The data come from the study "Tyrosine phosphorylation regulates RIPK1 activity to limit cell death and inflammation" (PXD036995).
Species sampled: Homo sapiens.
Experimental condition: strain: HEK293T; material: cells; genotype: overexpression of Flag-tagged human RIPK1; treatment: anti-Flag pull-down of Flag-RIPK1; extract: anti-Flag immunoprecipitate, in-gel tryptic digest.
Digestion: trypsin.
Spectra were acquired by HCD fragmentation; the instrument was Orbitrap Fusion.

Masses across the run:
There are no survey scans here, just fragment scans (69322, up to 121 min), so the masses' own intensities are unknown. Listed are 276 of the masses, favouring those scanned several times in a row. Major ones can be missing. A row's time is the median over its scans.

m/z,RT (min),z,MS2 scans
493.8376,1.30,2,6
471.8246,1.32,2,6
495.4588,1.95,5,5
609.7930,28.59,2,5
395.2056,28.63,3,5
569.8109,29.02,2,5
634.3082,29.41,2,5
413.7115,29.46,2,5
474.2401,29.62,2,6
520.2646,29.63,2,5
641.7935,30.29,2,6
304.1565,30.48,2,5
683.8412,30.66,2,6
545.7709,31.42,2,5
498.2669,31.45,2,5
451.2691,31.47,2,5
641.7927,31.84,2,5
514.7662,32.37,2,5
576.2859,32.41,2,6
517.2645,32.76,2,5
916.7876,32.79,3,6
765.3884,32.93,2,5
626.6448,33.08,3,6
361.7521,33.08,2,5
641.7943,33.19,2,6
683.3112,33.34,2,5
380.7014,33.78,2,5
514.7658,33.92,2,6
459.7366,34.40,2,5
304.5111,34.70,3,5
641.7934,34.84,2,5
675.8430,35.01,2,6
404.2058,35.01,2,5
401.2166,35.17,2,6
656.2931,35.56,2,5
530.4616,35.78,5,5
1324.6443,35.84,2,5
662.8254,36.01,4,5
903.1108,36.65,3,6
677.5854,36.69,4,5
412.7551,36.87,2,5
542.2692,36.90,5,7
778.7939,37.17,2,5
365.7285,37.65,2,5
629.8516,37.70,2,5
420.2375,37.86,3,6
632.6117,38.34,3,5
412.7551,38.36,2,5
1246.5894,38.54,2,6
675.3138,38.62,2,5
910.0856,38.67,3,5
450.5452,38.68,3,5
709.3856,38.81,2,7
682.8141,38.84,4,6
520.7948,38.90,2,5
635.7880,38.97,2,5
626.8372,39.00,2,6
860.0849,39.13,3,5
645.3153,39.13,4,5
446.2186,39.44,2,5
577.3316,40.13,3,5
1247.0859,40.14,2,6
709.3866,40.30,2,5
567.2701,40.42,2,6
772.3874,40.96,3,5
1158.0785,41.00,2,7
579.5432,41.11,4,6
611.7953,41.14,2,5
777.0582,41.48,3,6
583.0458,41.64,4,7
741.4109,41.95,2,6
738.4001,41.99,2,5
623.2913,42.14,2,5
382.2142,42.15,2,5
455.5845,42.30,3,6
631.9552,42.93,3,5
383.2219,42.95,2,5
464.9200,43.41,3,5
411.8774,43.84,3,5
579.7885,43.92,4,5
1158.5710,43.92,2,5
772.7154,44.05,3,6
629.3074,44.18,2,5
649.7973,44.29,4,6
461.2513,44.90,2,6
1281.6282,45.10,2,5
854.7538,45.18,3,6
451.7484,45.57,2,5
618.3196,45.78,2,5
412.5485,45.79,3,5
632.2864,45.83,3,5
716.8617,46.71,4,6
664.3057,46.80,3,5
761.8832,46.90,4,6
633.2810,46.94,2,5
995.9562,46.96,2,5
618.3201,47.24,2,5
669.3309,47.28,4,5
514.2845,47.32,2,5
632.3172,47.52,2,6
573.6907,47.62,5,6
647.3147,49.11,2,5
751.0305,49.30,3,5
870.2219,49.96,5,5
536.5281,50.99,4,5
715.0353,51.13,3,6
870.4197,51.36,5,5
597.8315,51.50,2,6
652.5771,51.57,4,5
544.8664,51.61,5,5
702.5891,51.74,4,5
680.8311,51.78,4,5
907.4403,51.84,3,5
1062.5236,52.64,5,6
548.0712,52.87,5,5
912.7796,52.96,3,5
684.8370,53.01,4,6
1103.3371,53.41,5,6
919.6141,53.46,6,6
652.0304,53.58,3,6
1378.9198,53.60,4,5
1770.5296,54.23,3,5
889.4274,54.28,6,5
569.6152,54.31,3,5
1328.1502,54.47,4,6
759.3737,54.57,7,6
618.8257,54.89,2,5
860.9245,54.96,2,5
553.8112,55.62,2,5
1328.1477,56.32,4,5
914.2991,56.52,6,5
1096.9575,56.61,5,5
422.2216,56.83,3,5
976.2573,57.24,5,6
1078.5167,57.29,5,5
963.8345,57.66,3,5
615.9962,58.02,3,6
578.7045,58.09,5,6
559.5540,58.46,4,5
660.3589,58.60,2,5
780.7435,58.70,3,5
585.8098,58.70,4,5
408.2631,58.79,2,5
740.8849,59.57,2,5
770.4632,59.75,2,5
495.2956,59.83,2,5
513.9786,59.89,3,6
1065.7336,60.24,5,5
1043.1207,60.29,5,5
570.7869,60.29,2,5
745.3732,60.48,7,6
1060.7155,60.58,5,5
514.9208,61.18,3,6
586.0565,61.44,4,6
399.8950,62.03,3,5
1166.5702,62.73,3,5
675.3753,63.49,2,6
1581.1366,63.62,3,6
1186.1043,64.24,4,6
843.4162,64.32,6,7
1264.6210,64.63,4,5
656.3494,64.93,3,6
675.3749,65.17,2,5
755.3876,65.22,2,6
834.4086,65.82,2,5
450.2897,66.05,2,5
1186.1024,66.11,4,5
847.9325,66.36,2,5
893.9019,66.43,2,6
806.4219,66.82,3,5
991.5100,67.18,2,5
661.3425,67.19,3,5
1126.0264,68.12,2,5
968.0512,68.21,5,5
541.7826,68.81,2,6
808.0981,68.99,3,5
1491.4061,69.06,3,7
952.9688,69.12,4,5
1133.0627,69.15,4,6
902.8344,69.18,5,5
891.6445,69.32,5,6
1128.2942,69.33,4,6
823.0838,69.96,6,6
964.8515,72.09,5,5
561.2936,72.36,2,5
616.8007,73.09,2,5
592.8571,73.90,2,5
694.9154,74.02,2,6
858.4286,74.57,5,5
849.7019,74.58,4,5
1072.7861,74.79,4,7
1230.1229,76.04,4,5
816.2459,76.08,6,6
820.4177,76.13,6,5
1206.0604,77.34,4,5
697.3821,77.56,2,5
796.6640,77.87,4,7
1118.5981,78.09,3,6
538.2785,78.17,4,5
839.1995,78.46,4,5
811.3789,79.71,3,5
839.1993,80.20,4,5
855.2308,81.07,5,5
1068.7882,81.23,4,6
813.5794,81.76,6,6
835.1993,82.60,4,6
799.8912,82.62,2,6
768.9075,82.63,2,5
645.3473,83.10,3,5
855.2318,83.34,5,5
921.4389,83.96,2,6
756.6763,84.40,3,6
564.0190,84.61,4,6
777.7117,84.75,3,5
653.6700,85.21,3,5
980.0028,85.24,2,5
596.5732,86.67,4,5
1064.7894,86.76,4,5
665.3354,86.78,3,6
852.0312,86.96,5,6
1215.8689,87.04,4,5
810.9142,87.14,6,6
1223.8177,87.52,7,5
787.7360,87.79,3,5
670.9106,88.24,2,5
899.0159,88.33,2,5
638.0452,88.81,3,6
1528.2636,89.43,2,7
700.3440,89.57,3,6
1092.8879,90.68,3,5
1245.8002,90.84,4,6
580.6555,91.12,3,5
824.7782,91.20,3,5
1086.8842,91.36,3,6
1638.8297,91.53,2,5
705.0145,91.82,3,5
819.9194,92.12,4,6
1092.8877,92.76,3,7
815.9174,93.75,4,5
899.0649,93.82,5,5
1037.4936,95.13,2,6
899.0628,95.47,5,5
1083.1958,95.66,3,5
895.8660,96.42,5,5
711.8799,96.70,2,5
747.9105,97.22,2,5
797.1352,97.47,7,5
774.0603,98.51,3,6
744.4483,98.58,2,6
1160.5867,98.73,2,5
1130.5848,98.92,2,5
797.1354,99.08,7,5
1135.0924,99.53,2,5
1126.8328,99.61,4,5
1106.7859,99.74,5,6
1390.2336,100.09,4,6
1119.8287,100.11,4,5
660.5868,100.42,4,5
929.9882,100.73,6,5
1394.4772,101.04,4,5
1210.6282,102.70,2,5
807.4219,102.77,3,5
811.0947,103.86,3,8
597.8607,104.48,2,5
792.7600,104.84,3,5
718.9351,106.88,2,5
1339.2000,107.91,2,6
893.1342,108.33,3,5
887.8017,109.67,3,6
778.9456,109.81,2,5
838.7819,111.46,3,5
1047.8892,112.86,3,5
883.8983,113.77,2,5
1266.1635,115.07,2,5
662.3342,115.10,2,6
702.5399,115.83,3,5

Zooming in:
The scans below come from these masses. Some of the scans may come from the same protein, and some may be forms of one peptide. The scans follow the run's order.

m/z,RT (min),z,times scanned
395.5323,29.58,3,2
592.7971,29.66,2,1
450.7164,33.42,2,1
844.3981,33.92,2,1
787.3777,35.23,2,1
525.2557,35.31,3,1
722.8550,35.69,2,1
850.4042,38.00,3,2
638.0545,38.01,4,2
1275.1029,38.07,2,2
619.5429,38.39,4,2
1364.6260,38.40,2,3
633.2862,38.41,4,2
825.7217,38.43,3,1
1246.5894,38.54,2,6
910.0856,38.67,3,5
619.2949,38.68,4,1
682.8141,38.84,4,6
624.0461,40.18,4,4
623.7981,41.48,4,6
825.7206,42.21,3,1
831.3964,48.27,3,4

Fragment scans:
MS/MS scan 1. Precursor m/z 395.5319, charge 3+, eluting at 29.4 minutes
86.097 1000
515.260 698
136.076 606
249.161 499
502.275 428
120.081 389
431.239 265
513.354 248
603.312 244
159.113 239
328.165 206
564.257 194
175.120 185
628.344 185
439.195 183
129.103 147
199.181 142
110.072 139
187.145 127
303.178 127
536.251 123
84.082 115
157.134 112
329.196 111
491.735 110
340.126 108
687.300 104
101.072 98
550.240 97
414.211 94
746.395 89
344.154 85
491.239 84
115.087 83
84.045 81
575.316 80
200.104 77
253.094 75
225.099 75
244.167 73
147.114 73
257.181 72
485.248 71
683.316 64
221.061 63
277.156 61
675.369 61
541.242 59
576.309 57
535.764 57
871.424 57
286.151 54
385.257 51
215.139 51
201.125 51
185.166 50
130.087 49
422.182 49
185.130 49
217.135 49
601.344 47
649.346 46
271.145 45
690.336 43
Hits:
* VSHDPFAQQR | 99%
Annotation:
y(1): 175.120
y(2): 303.178
y(3): 431.239
y(4): 502.275
y(5): 649.346
y(6): 746.395
b(4): 439.195
b(5): 536.251
b(6): 683.316
y(2)-NH3: 286.151
y(3)-NH3: 414.211
y(4)-NH3: 485.248
y(8)-NH3²⁺: 491.239
a(2): 159.113
int(AQQ): 328.165
int(SHD): 340.126
immonium Q-NH3: 84.045
immonium Q: 101.072
immonium H: 110.072
immonium F: 120.081

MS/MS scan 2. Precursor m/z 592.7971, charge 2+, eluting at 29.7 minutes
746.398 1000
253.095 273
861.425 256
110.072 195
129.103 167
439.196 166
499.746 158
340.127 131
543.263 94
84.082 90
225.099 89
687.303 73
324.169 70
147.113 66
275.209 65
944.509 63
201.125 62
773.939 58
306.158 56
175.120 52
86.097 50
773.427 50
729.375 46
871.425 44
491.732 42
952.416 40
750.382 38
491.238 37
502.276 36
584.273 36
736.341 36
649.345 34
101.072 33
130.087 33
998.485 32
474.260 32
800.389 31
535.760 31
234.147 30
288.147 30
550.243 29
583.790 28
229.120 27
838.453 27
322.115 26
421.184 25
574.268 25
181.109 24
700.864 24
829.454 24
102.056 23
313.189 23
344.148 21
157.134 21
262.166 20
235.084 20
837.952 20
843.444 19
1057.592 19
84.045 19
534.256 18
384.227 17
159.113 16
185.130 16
Same neutral mass as scan 1, in a different charge state and at about the same time. The peaks in common include that scan's b(4), y(1), y(4), y(5) and y(6).
Hits:
* VSHDPFAQQR | 99%
Annotation:
y(1): 175.120
y(4): 502.276
y(5): 649.345
y(6): 746.398
y(7): 861.425
y(8): 998.485
y(8)²⁺: 499.746
y(9)²⁺: 543.263
b(3): 324.169
b(4): 439.196
y(6)-NH3: 729.375
y(8)-NH3²⁺: 491.238
y(9)-H2O²⁺: 534.256
b(3)-H2O: 306.158
b(4)-H2O: 421.184
b(7)-H2O: 736.341
a(2): 159.113
p-H2O²⁺: 583.790
int(SH): 225.099
int(HD): 253.095
int(SHD-H2O): 322.115
int(SHD): 340.127
immonium Q-NH3: 84.045
immonium Q: 101.072
immonium H: 110.072

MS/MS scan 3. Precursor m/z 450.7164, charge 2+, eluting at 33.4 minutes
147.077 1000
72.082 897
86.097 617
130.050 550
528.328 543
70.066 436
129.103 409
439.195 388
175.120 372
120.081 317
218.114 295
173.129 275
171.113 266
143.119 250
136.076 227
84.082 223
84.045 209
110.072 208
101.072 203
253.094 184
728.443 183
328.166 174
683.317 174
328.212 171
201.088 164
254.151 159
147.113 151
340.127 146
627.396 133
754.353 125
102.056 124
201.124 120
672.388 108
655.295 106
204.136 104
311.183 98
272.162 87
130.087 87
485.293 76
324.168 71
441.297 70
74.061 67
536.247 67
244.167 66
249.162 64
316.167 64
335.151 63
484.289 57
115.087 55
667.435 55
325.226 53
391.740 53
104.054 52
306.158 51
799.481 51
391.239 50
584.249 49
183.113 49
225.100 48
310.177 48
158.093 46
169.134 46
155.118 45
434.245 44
Against scan 1, the neutral mass is about 284.16 Da lighter. Shared peaks include scan 1's b(4), b(5) and b(6). Shifted by that mass: scan 1's y(4) to 218.114 (y(2) here).
Hits:
* VSHDPFAQ | 98%
Annotation:
y(1): 147.077
y(2): 218.114
b(3): 324.168
b(4): 439.195
b(5): 536.247
b(6): 683.317
b(7): 754.353
y(1)-NH3: 130.050
y(2)-NH3: 201.088
b(3)-H2O: 306.158
int(SH): 225.100
int(HD): 253.094
int(PFA): 316.167
int(SHD): 340.127
immonium P: 70.066
immonium V: 72.082
immonium Q-NH3: 84.045
immonium Q: 101.072
immonium H: 110.072
immonium F: 120.081

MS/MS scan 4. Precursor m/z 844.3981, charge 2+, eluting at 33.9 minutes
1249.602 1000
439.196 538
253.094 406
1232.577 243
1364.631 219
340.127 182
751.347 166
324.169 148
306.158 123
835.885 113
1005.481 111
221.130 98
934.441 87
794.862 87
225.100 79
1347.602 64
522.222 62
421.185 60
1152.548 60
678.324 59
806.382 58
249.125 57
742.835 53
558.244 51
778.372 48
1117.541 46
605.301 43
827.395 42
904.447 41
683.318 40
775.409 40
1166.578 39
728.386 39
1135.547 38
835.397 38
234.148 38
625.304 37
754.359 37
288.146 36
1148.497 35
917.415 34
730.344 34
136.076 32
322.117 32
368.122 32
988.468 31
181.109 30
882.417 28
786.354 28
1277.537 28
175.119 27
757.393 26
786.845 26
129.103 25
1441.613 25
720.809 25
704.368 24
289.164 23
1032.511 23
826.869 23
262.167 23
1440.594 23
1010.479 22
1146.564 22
Against scan 2, this peptide measures about 503.20 Da heavier. Shared peaks include that scan's b(3) and b(4). Moved by the same mass: that scan's y(1) to 678.324 (y(5) here), y(4) to 1005.481 (y(8) here), y(5) to 1152.548 (y(9) here), y(6) to 1249.602 (y(10) here), y(7) to 1364.631 (y(11) here).
Hits:
* VSHDPFAQQRPYEN | 99%
Annotation:
y(4): 522.222
y(5): 678.324
y(6): 806.382
y(7): 934.441
y(8): 1005.481
y(9): 1152.548
y(10): 1249.602
y(10)²⁺: 625.304
y(11): 1364.631
y(12)²⁺: 751.347
y(13)²⁺: 794.862
b(3): 324.169
b(4): 439.196
b(6): 683.318
b(7): 754.359
b(8): 882.417
b(9): 1010.479
b(10): 1166.578
b(13)²⁺: 778.372
y(7)-NH3: 917.415
y(10)-NH3: 1232.577
y(11)-NH3: 1347.602
y(12)-NH3²⁺: 742.835
y(13)-NH3²⁺: 786.354
b(3)-H2O: 306.158
b(4)-H2O: 421.185
p-H2O²⁺: 835.397
p-NH3²⁺: 835.885
int(SH): 225.100
int(HD): 253.094
int(SHD-H2O): 322.117
int(SHD): 340.127
int(PFAQQR): 728.386
immonium Y: 136.076

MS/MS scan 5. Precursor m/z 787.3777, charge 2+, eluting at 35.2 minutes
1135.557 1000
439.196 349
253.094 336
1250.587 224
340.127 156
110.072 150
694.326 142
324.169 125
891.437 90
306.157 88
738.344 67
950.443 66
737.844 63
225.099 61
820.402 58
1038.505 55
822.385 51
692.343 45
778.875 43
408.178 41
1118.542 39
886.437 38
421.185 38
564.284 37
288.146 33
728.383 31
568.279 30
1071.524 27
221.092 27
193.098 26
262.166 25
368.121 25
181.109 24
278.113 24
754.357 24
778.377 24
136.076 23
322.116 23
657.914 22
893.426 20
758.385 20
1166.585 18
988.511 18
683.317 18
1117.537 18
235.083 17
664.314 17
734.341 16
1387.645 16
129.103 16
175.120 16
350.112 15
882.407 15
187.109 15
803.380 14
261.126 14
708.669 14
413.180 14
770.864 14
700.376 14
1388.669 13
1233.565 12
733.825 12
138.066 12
Relative to scan 4, the neutral mass is about 114.04 Da lighter. Recurring here: that scan's b(3), b(4), b(6), b(7), b(8) and b(10). Shifted by that mass: that scan's y(4) to 408.178 (y(3) here), y(5) to 564.284 (y(4) here), y(6) to 692.343 (y(5) here), y(7) to 820.402 (y(6) here), y(8) to 891.437 (y(7) here).
Hits:
* VSHDPFAQQRPYE | 99%
Annotation:
y(3): 408.178
y(4): 564.284
y(5): 692.343
y(6): 820.402
y(7): 891.437
y(8): 1038.505
y(9): 1135.557
y(9)²⁺: 568.279
y(10): 1250.587
y(11): 1387.645
y(11)²⁺: 694.326
y(12)²⁺: 737.844
b(2): 187.109
b(3): 324.169
b(4): 439.196
b(6): 683.317
b(7): 754.357
b(8): 882.407
b(10): 1166.585
y(6)-NH3: 803.380
y(9)-NH3: 1118.542
y(10)-NH3: 1233.565
b(3)-H2O: 306.157
b(4)-H2O: 421.185
p-H2O²⁺: 778.377
int(SH): 225.099
int(HD): 253.094
int(PY): 261.126
int(SHD-H2O): 322.116
int(SHD): 340.127
int(PFAQQR): 728.383
immonium H: 110.072
immonium Y: 136.076
y(12)²⁺ isotope: 738.344
p-H2O²⁺ isotope: 778.875

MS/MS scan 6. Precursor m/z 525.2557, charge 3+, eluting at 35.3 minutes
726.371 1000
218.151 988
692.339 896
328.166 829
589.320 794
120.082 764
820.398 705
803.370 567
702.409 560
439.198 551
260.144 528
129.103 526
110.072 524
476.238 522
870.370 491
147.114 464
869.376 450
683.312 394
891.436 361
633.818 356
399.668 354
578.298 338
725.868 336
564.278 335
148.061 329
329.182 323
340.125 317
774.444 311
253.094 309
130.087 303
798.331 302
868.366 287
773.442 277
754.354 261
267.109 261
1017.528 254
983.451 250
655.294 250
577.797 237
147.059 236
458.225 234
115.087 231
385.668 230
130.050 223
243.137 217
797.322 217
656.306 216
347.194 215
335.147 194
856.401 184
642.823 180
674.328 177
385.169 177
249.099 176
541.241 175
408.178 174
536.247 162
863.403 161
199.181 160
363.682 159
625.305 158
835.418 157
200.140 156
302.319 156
The same neutral mass as scan 5, in a different charge state and at about the same time. The peaks in common include scan 5's b(4), b(6), b(7), y(3), y(4), y(5), y(6) and y(7).
Hits:
* VSHDPFAQQRPYE | 99%
Annotation:
y(1): 148.061
y(3): 408.178
y(4): 564.278
y(5): 692.339
y(6): 820.398
y(7): 891.436
b(4): 439.198
b(5): 536.247
b(6): 683.312
b(7): 754.354
y(1)-H2O: 130.050
y(5)-H2O: 674.328
y(6)-NH3: 803.370
int(SHD): 340.125
immonium H: 110.072
immonium F: 120.082

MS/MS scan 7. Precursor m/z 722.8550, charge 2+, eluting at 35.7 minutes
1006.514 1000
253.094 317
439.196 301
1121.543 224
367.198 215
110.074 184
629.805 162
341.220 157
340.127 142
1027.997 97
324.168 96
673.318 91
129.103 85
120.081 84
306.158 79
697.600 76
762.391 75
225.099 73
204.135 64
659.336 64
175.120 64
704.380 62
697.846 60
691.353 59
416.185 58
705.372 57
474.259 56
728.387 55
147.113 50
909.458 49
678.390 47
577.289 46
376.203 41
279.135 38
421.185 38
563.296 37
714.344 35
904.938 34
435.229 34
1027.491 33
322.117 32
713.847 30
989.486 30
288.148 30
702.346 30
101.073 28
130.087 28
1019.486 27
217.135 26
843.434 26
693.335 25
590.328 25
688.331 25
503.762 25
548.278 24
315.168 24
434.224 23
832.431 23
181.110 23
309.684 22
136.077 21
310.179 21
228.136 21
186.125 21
Against scan 5, the neutral mass is about 129.05 Da lighter. Recurring here: scan 5's b(3) and b(4). Shifted by that mass: that scan's y(3) to 279.135 (y(2) here), y(5) to 563.296 (y(4) here), y(6) to 691.353 (y(5) here), y(7) to 762.391 (y(6) here), y(8) to 909.458 (y(7) here).
Hits:
* VSHDPFAQQRPY | 99%
Annotation:
y(2): 279.135
y(4): 563.296
y(5): 691.353
y(6): 762.391
y(7): 909.458
y(8): 1006.514
y(8)²⁺: 503.762
y(9): 1121.543
y(10)²⁺: 629.805
y(11)²⁺: 673.318
b(3): 324.168
b(4): 439.196
y(8)-NH3: 989.486
b(3)-H2O: 306.158
b(4)-H2O: 421.185
p-H2O²⁺: 713.847
p-NH3²⁺: 714.344
int(SH): 225.099
int(HD): 253.094
int(SHD-H2O): 322.117
int(SHD): 340.127
int(PFAQQR): 728.387
immonium H: 110.074
immonium F: 120.081
immonium Y: 136.077

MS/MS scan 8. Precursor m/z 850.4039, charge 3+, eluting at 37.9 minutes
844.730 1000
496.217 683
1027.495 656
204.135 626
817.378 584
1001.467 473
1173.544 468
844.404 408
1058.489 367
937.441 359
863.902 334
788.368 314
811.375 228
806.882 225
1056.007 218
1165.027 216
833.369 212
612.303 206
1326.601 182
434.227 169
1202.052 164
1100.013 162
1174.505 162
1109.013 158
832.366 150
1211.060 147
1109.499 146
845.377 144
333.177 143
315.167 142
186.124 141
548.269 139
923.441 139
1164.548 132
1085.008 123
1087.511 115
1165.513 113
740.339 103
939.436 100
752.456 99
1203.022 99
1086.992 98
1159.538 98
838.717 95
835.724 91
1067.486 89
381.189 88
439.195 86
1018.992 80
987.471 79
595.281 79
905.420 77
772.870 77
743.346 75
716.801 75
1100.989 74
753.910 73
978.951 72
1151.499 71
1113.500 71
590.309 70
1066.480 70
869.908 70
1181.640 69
Hits:
* VSH(+57.02)DPFAQQRPYENFQNTEGK | 55%
* (+57.02)-VSHDPFAQQRPYENFQNTEGK | 15%
These differ only in where the modification sits.
Annotation (top candidate):
y(2): 204.135
y(3): 333.177
y(4): 434.227
y(5): 548.269
y(8): 937.441
y(9): 1066.480
y(11): 1326.601
y(14)²⁺: 869.908
y(17)²⁺: 1027.495
y(18)²⁺: 1085.008
y(19)³⁺: 788.368
y(20)³⁺: 817.378
b(3): 381.189
b(4): 496.217
b(6): 740.339
b(7): 811.375
b(8): 939.436
b(9): 1067.486
b(10)²⁺: 612.303
b(13)²⁺: 806.882
b(14)²⁺: 863.902
b(16)²⁺: 1001.467
b(17)²⁺: 1058.489
b(18)²⁺: 1109.013
b(19)²⁺: 1173.544
b(20)²⁺: 1202.052
y(2)-H2O: 186.124
y(3)-H2O: 315.167
b(18)-H2O²⁺: 1100.013
b(19)-NH3²⁺: 1165.027
p-H2O³⁺: 844.404
p-NH3³⁺: 844.730

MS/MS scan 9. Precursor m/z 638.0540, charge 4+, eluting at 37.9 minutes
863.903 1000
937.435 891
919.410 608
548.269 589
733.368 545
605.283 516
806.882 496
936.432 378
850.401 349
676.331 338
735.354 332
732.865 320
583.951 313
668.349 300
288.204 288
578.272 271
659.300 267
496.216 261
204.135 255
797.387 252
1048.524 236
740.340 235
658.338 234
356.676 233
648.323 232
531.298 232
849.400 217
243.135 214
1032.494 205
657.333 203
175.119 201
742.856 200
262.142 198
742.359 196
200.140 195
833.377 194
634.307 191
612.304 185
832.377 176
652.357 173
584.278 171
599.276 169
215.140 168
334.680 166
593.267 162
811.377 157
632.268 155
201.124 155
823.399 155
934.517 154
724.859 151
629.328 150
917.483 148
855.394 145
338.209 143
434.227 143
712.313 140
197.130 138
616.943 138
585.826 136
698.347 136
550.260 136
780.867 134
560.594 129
Hits:
* VSH(+57.02)DPFAQQRPYENFQNTEGK | 45%
* (+57.02)-VSHDPFAQQRPYENFQNTEGK | 20%
* VSHD(+57.02)PFAQQRPYENFQNTEGK | 5%
These differ only in where the modification sits.
Annotation (top candidate):
y(2): 204.135
y(4): 434.227
y(5): 548.269
y(6): 676.331
y(7): 823.399
y(8): 937.435
b(4): 496.216
b(5): 593.267
b(6): 740.340
b(7): 811.377
b(10)²⁺: 612.304
b(12)²⁺: 742.359
b(13)²⁺: 806.882
b(14)²⁺: 863.903
y(6)-NH3: 659.300
b(14)-NH3²⁺: 855.394
p³⁺: 850.401
b(12)²⁺ isotope: 742.856

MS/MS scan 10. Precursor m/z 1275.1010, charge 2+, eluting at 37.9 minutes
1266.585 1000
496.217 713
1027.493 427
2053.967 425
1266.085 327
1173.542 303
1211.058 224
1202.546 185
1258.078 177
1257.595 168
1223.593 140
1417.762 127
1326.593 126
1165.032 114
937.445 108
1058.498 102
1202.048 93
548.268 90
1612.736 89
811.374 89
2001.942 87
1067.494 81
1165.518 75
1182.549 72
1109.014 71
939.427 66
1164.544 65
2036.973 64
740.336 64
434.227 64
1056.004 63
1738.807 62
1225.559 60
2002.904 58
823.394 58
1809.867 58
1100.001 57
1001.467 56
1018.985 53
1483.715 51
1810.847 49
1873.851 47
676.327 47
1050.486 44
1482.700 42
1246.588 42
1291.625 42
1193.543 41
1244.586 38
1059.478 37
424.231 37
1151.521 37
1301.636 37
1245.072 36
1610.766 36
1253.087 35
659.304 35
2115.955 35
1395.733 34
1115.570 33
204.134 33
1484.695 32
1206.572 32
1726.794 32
Hits:
* VSH(+57.02)DPFAQQRPYENFQNTEGK | 65%
* VSHD(+57.02)PFAQQRPYENFQNTEGK | 5%
These differ only in where the modification sits.
Annotation (top candidate):
y(2): 204.134
y(4): 434.227
y(5): 548.268
y(6): 676.327
y(7): 823.394
y(8): 937.445
y(11): 1326.593
y(12): 1482.700
y(13): 1610.766
y(14): 1738.807
y(15): 1809.867
y(17): 2053.967
y(17)²⁺: 1027.493
y(20)²⁺: 1225.559
b(4): 496.217
b(6): 740.336
b(7): 811.374
b(8): 939.427
b(9): 1067.494
b(10): 1223.593
b(12): 1483.715
b(13): 1612.736
b(14): 1726.794
b(15): 1873.851
b(16): 2001.942
b(16)²⁺: 1001.467
b(17): 2115.955
b(17)²⁺: 1058.498
b(18)²⁺: 1109.014
b(19)²⁺: 1173.542
b(20)²⁺: 1202.048
y(6)-NH3: 659.304
y(17)-NH3: 2036.973
y(17)-NH3²⁺: 1018.985
b(10)-NH3: 1206.572
b(18)-H2O²⁺: 1100.001
b(19)-H2O²⁺: 1164.544
b(19)-NH3²⁺: 1165.032
b(20)-NH3²⁺: 1193.543
p-H2O²⁺: 1266.085
p-NH3²⁺: 1266.585
b(20)²⁺ isotope: 1202.546

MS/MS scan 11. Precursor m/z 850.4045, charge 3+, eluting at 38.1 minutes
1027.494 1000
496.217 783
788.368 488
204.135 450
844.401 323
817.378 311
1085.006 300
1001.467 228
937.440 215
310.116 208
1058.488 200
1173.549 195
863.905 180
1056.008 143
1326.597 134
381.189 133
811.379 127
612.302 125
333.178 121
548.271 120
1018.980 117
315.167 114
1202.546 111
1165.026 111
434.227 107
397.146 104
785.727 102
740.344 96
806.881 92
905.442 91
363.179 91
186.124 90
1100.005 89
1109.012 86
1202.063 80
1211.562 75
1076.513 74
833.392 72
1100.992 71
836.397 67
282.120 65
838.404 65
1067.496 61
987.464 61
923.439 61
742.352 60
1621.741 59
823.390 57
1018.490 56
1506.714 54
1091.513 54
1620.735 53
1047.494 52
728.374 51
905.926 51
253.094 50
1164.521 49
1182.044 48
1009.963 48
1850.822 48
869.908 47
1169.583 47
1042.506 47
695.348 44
Hits:
* VSH(+57.02)DPFAQQRPYENFQNTEGK | 80%
* (+57.02)-VSHDPFAQQRPYENFQNTEGK | 10%
These differ only in where the modification sits.
Annotation (top candidate):
y(2): 204.135
y(3): 333.178
y(4): 434.227
y(5): 548.271
y(7): 823.390
y(8): 937.440
y(11): 1326.597
y(14)²⁺: 869.908
y(15)²⁺: 905.442
y(17)²⁺: 1027.494
y(18)²⁺: 1085.006
y(19)²⁺: 1182.044
y(19)³⁺: 788.368
y(20)³⁺: 817.378
b(3): 381.189
b(4): 496.217
b(6): 740.344
b(7): 811.379
b(9): 1067.496
b(10)²⁺: 612.302
b(12)²⁺: 742.352
b(13)²⁺: 806.881
b(14)²⁺: 863.905
b(16)²⁺: 1001.467
b(17)²⁺: 1058.488
b(18)²⁺: 1109.012
y(2)-H2O: 186.124
y(3)-H2O: 315.167
y(17)-H2O²⁺: 1018.490
y(17)-NH3²⁺: 1018.980
b(3)-H2O: 363.179
b(18)-H2O²⁺: 1100.005
b(19)-H2O²⁺: 1164.521
b(19)-NH3²⁺: 1165.026
p-H2O³⁺: 844.401
int(SH(+57.02)): 282.120
int(H(+57.02)D): 310.116
int(SH(+57.02)D): 397.146

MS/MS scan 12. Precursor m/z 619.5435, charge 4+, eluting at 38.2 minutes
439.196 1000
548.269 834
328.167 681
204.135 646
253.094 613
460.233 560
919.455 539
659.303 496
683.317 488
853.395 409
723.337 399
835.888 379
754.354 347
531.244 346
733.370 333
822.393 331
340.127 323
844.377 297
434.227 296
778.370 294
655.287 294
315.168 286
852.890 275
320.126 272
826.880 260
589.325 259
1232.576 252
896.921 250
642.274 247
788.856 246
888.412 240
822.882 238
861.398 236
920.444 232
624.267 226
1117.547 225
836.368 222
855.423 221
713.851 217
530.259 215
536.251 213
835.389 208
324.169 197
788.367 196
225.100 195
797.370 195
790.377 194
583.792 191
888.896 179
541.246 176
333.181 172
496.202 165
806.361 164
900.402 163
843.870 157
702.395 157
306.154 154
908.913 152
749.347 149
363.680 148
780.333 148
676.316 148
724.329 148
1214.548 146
Hits: no peptide assigned

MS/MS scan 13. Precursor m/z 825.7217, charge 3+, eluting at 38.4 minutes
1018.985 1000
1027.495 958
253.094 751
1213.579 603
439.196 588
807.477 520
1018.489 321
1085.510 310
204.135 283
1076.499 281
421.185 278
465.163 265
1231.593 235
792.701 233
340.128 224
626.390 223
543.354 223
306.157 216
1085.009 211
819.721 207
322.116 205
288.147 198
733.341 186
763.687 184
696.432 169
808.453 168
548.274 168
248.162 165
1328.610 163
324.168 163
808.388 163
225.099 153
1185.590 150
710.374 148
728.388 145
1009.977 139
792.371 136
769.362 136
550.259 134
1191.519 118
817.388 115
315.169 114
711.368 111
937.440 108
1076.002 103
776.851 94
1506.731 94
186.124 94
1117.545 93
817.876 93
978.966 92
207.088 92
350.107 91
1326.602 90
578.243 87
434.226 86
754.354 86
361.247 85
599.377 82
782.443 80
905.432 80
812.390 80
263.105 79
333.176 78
Hits: not identified

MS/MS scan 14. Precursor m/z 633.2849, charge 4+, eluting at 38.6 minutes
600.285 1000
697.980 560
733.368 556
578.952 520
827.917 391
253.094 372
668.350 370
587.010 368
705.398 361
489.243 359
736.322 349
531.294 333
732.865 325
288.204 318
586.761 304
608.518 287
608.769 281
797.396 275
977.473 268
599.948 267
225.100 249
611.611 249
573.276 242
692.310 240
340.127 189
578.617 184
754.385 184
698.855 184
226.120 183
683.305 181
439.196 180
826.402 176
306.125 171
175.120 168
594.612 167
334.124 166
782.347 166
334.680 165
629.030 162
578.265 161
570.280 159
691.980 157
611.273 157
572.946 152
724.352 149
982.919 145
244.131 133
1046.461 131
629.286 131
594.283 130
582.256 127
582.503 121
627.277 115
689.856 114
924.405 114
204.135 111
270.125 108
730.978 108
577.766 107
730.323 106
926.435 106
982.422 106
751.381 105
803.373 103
Hits: no confident match

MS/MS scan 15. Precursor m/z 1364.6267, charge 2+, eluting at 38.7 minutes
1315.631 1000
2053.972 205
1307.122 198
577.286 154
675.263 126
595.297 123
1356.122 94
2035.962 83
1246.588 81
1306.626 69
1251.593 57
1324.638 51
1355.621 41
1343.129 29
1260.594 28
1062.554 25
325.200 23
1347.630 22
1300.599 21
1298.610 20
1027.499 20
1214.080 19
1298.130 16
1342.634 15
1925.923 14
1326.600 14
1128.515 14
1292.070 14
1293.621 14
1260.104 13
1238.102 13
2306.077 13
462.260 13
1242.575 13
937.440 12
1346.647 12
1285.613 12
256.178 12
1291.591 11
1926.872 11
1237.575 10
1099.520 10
Hits:
* RVS(+79.97)HDPFAQQRPYENFQNTEGK | 90%
Annotation:
y(8): 937.440
y(11): 1326.600
y(17): 2053.972
y(17)²⁺: 1027.499
y(19): 2306.077
b(2): 256.178
b(5): 675.263
y(17)-H2O: 2035.962
y(21)-H3PO4²⁺: 1237.575
b(3)-H3PO4: 325.200
b(4)-H3PO4: 462.260
b(5)-H3PO4: 577.286
b(20)-H3PO4²⁺: 1214.080
b(21)-H3PO4²⁺: 1242.575
p-H3PO4²⁺: 1315.631
p-H2O²⁺: 1355.621
p-NH3²⁺: 1356.122

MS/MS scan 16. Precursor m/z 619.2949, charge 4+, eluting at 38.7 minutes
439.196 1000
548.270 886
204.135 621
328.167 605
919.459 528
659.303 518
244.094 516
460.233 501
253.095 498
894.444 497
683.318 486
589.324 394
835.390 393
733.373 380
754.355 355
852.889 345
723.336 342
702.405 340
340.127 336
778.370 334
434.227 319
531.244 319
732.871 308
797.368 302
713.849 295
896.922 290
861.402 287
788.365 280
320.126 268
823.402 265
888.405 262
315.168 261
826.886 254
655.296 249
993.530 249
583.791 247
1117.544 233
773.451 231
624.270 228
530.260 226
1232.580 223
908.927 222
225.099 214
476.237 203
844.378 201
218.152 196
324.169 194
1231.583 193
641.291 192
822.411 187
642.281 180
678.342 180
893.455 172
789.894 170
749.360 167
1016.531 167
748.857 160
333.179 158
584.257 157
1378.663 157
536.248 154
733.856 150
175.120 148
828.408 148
Hits: none found

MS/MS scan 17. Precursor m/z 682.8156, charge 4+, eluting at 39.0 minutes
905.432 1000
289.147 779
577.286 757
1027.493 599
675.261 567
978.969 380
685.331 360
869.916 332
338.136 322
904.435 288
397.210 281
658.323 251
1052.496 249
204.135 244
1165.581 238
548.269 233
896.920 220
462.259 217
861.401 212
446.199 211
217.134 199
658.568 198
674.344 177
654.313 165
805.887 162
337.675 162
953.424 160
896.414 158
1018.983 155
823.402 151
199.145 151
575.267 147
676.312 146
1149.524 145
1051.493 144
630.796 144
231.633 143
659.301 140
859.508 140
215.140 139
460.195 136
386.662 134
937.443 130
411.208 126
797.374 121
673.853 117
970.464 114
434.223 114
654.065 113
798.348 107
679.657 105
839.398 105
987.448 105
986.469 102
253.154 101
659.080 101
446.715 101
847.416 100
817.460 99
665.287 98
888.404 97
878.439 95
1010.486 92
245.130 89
Same neutral mass as scan 15, in a different charge state and at about the same time. The peaks in common include that scan's b(5), y(8) and y(17)²⁺.
Hits:
* RVS(+79.97)HDPFAQQRPYENFQNTEGK | 95%
Annotation:
y(2): 204.135
y(4): 434.223
y(5): 548.269
y(7): 823.402
y(8): 937.443
y(13)²⁺: 805.887
y(14)²⁺: 869.916
y(15)²⁺: 905.432
y(16)²⁺: 978.969
y(17)²⁺: 1027.493
y(17)³⁺: 685.331
b(5): 675.261
b(5)²⁺: 338.136
b(6)²⁺: 386.662
b(7)²⁺: 460.195
b(14)²⁺: 896.414
b(15)²⁺: 953.424
y(6)-NH3: 659.301
y(13)-NH3²⁺: 797.374
y(14)-NH3²⁺: 861.401
y(15)-NH3²⁺: 896.920
y(16)-NH3²⁺: 970.464
y(17)-NH3²⁺: 1018.983
b(4)-H3PO4: 462.259
b(4)-H3PO4²⁺: 231.633
b(5)-H3PO4: 577.286
b(5)-H3PO4²⁺: 289.147
b(6)-H3PO4: 674.344
b(6)-H3PO4²⁺: 337.675
b(7)-H3PO4²⁺: 411.208
b(14)-H3PO4²⁺: 847.416
b(15)-H3PO4²⁺: 904.435
p-H3PO4⁴⁺: 658.323
int(PF-CO): 217.134
int(PF): 245.130
p-H3PO4⁴⁺ isotope: 658.568

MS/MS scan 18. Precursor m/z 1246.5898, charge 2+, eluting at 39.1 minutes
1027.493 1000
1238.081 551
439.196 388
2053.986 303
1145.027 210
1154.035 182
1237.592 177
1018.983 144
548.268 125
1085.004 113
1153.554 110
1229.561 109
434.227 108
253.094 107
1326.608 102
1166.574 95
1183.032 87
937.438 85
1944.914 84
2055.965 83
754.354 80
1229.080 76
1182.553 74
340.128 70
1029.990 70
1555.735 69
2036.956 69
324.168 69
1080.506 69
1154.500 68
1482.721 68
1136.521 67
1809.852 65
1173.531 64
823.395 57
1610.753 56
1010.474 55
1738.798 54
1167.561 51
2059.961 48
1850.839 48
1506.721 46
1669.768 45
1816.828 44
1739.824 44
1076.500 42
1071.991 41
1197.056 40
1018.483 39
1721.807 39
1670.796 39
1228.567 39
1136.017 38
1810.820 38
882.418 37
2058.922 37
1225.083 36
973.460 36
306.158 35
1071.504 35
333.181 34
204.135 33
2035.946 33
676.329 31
Against scan 4, this peptide measures about 804.38 Da heavier. The peaks in common include scan 4's b(3), b(4), b(7), b(8), b(9) and b(10). Moved by the same mass: scan 4's y(4) to 1326.608 (y(11) here), y(5) to 1482.721 (y(12) here), y(6) to 1610.753 (y(13) here), y(7) to 1738.798 (y(14) here), y(8) to 1809.852 (y(15) here).
Hits:
* VSHDPFAQQRPYENFQNTEGK | 99%
Annotation:
y(2): 204.135
y(3): 333.181
y(4): 434.227
y(5): 548.268
y(6): 676.329
y(7): 823.395
y(8): 937.438
y(10): 1229.561
y(11): 1326.608
y(12): 1482.721
y(13): 1610.753
y(14): 1738.798
y(15): 1809.852
y(17): 2053.986
y(17)²⁺: 1027.493
y(18)²⁺: 1085.004
y(19)²⁺: 1153.554
y(20)²⁺: 1197.056
b(3): 324.168
b(4): 439.196
b(7): 754.354
b(8): 882.418
b(9): 1010.474
b(10): 1166.574
b(13): 1555.735
b(14): 1669.768
b(15): 1816.828
b(16): 1944.914
b(17): 2058.922
b(17)²⁺: 1029.990
b(18)²⁺: 1080.506
b(19)²⁺: 1145.027
b(20)²⁺: 1173.531
y(14)-NH3: 1721.807
y(17)-H2O: 2035.946
y(17)-NH3: 2036.956
y(17)-H2O²⁺: 1018.483
y(17)-NH3²⁺: 1018.983
y(18)-NH3²⁺: 1076.500
b(3)-H2O: 306.158
b(18)-H2O²⁺: 1071.504
b(18)-NH3²⁺: 1071.991
b(19)-H2O²⁺: 1136.017
b(19)-NH3²⁺: 1136.521
p-H2O²⁺: 1237.592
p-NH3²⁺: 1238.081
int(HD): 253.094
int(SHD): 340.128

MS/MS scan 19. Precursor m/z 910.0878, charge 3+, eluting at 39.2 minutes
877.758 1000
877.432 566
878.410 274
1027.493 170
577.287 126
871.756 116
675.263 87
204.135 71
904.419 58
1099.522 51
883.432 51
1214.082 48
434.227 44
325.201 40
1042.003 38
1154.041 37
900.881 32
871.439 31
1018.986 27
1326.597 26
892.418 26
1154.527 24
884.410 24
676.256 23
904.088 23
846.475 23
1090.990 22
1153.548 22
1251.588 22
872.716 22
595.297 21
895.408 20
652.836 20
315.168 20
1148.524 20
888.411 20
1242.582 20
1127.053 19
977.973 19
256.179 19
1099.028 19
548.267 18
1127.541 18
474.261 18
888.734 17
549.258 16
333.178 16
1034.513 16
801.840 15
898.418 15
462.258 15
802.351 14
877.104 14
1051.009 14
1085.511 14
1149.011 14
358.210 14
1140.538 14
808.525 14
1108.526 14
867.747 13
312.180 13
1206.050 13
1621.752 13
The same neutral mass as scan 15, in a different charge state. Shared peaks include scan 15's b(2), b(5), y(11) and y(17)²⁺.
Hits:
* RVS(+79.97)HDPFAQQRPYENFQNTEGK | 98%
Annotation:
y(2): 204.135
y(3): 333.178
y(4): 434.227
y(5): 548.267
y(11): 1326.597
y(17)²⁺: 1027.493
b(2): 256.179
b(5): 675.263
b(17)²⁺: 1090.990
y(3)-H2O: 315.168
y(17)-NH3²⁺: 1018.986
b(3)-H3PO4: 325.201
b(4)-H3PO4: 462.258
b(5)-H3PO4: 577.287
b(11)-H3PO4²⁺: 652.836
b(16)-H3PO4²⁺: 977.973
b(17)-H3PO4²⁺: 1042.003
b(18)-H3PO4²⁺: 1099.028
b(21)-H3PO4²⁺: 1242.582
p-H3PO4³⁺: 877.432
p-H2O³⁺: 904.088
p-H2O³⁺ isotope: 904.419

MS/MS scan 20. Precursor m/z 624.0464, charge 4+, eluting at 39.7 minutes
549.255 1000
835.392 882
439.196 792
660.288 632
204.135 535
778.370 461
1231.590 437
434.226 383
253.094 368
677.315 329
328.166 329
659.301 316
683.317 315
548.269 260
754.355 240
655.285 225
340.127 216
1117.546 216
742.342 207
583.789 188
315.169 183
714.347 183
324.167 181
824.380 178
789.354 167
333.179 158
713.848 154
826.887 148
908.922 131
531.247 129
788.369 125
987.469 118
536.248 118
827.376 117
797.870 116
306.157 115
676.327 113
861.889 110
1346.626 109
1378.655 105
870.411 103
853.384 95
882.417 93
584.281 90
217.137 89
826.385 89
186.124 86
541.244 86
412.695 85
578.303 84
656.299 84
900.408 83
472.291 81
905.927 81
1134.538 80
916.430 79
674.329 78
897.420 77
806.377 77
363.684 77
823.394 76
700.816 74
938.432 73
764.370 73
Against scan 18, this peptide measures about 0.99 Da heavier. The peaks in common include that scan's b(3), b(4), b(7), b(8), y(2), y(3) and y(4). Shifted by that mass: that scan's y(5) to 549.255, y(6) to 677.315, y(7) to 824.380, y(8) to 938.432.
Hits:
* VSHDPFAQQRPYENFQN(+0.98)TEGK | 95%
Annotation:
y(2): 204.135
y(3): 333.179
y(4): 434.226
y(5): 549.255
y(6): 677.315
y(7): 824.380
y(7)²⁺: 412.695
y(8): 938.432
y(12)²⁺: 742.342
y(13)²⁺: 806.377
y(14)²⁺: 870.411
y(15)²⁺: 905.927
b(3): 324.167
b(4): 439.196
b(5): 536.248
b(6): 683.317
b(7): 754.355
b(8): 882.417
b(10)²⁺: 583.789
b(12)²⁺: 713.848
b(13)²⁺: 778.370
b(14)²⁺: 835.392
b(15)²⁺: 908.922
y(2)-H2O: 186.124
y(3)-H2O: 315.169
y(5)-H2O: 531.247
y(6)-H2O: 659.301
y(6)-NH3: 660.288
y(11)-H2O²⁺: 655.285
y(13)-NH3²⁺: 797.870
y(14)-NH3²⁺: 861.889
y(15)-NH3²⁺: 897.420
b(3)-H2O: 306.157
b(14)-H2O²⁺: 826.385
b(14)-NH3²⁺: 826.887
b(15)-NH3²⁺: 900.408
int(HD): 253.094
int(SHD): 340.127
b(12)²⁺ isotope: 714.347

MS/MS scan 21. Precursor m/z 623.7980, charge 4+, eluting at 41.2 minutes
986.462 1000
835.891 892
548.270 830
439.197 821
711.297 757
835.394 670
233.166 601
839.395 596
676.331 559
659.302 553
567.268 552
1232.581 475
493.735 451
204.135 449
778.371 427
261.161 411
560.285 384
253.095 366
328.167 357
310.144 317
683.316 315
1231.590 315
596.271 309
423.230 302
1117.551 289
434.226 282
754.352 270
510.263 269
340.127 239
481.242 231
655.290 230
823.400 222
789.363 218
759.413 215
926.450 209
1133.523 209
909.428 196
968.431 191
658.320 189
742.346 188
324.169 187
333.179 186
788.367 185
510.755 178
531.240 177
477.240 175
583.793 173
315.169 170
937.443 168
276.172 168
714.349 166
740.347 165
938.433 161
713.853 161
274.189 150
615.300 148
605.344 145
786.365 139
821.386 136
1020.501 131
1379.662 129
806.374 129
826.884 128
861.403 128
The same neutral mass as scan 18, at another charge, but 2 min later. Recurring here: that scan's b(7), y(2), y(3), y(4), y(5), y(6), y(7) and y(8).
Hits:
* VSHDPFAQQRPYENFQNTEGK | 99%
Annotation:
y(2): 204.135
y(3): 333.179
y(4): 434.226
y(5): 548.270
y(6): 676.331
y(7): 823.400
y(8): 937.443
b(3): 324.169
b(4): 439.197
b(6): 683.316
b(7): 754.352
b(10)²⁺: 583.793
b(12)²⁺: 713.853
b(13)²⁺: 778.371
b(14)²⁺: 835.394
y(3)-H2O: 315.169
y(5)-NH3: 531.240
y(6)-H2O: 658.320
y(6)-NH3: 659.302
y(7)-NH3: 806.374
y(11)-NH3²⁺: 655.290
y(14)-NH3²⁺: 861.403
b(14)-NH3²⁺: 826.884
int(SHD): 340.127
b(12)²⁺ isotope: 714.349
b(14)²⁺ isotope: 835.891

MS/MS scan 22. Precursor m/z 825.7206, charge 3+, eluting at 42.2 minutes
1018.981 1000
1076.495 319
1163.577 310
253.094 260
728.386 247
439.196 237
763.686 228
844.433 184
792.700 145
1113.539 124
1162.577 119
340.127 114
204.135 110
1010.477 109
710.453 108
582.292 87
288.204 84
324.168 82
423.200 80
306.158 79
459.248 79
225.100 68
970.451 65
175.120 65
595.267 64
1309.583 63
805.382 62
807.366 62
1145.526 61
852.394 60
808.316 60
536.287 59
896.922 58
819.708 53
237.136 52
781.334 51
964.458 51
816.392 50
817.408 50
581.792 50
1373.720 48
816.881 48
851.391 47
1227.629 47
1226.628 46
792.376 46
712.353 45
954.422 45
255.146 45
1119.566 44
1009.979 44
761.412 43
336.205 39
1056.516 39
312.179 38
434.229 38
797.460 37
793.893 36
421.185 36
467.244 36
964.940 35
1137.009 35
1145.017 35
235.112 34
Hits:
* VSHDPFAQQRPYEN(-17.03)FQNTEGK | 30%
* VSHDPFAQQRPYENFQ(-17.03)NTEGK | 25%
* VSHDPFAQQRPYENFQN(-17.03)TEGK | 15%
These differ only in where the modification sits.
Annotation (top candidate):
y(2): 204.135
y(4): 434.229
y(11): 1309.583
y(15)²⁺: 896.922
y(16)²⁺: 970.451
y(17)²⁺: 1018.981
y(18)²⁺: 1076.495
y(19)²⁺: 1145.017
y(19)³⁺: 763.686
y(20)³⁺: 792.700
b(3): 324.168
b(4): 439.196
b(9): 1010.477
y(7)-H2O: 805.382
y(14)-H2O²⁺: 852.394
y(17)-H2O²⁺: 1009.979
b(3)-H2O: 306.158
b(4)-H2O: 421.185
p-H2O³⁺: 819.708
int(SH): 225.100
int(HD): 253.094
int(SHD): 340.127
int(PFAQQR): 728.386
y(19)²⁺ isotope: 1145.526

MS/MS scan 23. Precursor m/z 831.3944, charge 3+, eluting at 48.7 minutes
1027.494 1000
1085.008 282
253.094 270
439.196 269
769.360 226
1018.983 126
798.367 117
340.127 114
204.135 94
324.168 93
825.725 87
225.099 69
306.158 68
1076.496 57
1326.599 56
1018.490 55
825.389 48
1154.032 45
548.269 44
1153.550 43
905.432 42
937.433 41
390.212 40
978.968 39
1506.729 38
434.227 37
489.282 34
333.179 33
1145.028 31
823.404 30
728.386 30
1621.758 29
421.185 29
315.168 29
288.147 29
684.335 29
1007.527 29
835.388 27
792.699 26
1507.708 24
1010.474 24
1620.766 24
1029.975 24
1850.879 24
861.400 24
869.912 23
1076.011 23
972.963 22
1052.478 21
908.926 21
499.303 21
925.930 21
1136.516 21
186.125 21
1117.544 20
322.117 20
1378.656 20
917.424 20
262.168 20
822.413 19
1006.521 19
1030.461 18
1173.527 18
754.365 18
The same neutral mass as scan 21, in a different charge state, but 8 min later. The peaks in common include that scan's b(7), b(14)²⁺, y(2), y(3), y(4), y(5), y(7) and y(8).
Hits:
* VSHDPFAQQRPYENFQNTEGK | 99%
Annotation:
y(2): 204.135
y(3): 333.179
y(4): 434.227
y(5): 548.269
y(7): 823.404
y(8): 937.433
y(11): 1326.599
y(14)²⁺: 869.912
y(15)²⁺: 905.432
y(16)²⁺: 978.968
y(17)²⁺: 1027.494
y(18)²⁺: 1085.008
y(19)²⁺: 1153.550
y(20)³⁺: 798.367
b(3): 324.168
b(4): 439.196
b(7): 754.365
b(9): 1010.474
b(14)²⁺: 835.388
b(15)²⁺: 908.926
b(16)²⁺: 972.963
b(17)²⁺: 1029.975
b(19)²⁺: 1145.028
b(20)²⁺: 1173.527
y(2)-H2O: 186.125
y(3)-H2O: 315.168
y(14)-NH3²⁺: 861.400
y(17)-H2O²⁺: 1018.490
y(17)-NH3²⁺: 1018.983
y(18)-H2O²⁺: 1076.011
y(18)-NH3²⁺: 1076.496
b(3)-H2O: 306.158
b(4)-H2O: 421.185
b(13)-H2O²⁺: 769.360
b(19)-NH3²⁺: 1136.516
p-H2O³⁺: 825.389
p-NH3³⁺: 825.725
int(SH): 225.099
int(HD): 253.094
int(SHD-H2O): 322.117
int(SHD): 340.127
int(PFAQQR): 728.386

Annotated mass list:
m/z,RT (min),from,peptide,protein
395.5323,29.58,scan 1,VSHDPFAQQR,RIPK1
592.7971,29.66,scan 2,VSHDPFAQQR,RIPK1
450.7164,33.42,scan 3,VSHDPFAQ,RIPK1
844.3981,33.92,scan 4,VSHDPFAQQRPYEN,RIPK1
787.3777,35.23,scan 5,VSHDPFAQQRPYE,RIPK1
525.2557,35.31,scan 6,VSHDPFAQQRPYE,RIPK1
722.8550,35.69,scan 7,VSHDPFAQQRPY,RIPK1
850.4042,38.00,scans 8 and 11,VSH(+57.02)DPFAQQRPYENFQNTEGK (site uncertain),RIPK1
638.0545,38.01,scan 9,VSH(+57.02)DPFAQQRPYENFQNTEGK (only a guess),"RIPK1, if the peptide is right"
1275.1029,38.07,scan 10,VSH(+57.02)DPFAQQRPYENFQNTEGK (uncertain),"RIPK1, if the peptide is right"
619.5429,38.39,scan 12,unassigned,-
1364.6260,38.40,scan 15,RVS(+79.97)HDPFAQQRPYENFQNTEGK,RIPK1
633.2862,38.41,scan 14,unassigned,-
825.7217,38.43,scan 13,unassigned,-
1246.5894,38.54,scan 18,VSHDPFAQQRPYENFQNTEGK,RIPK1
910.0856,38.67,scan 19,RVS(+79.97)HDPFAQQRPYENFQNTEGK,RIPK1
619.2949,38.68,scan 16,unassigned,-
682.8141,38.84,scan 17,RVS(+79.97)HDPFAQQRPYENFQNTEGK,RIPK1
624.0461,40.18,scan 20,VSHDPFAQQRPYENFQN(+0.98)TEGK,RIPK1
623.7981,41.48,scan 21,VSHDPFAQQRPYENFQNTEGK,RIPK1
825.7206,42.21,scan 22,VSHDPFAQQRPYEN(-17.03)FQNTEGK (only a guess),"RIPK1, if the peptide is right"
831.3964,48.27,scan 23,VSHDPFAQQRPYENFQNTEGK,RIPK1

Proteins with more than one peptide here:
- Scans 1, 2, 3, 4, 5, 6, 7, 11, 15, 17, 18, 19, 20, 21 and 23: 7 peptides of Receptor-interacting serine/threonine-protein kinase 1 (RIPK1, Q13546). These scans cover residues 414-435 of its 671 residues. Scans 8, 9, 10 and 22 may belong here too.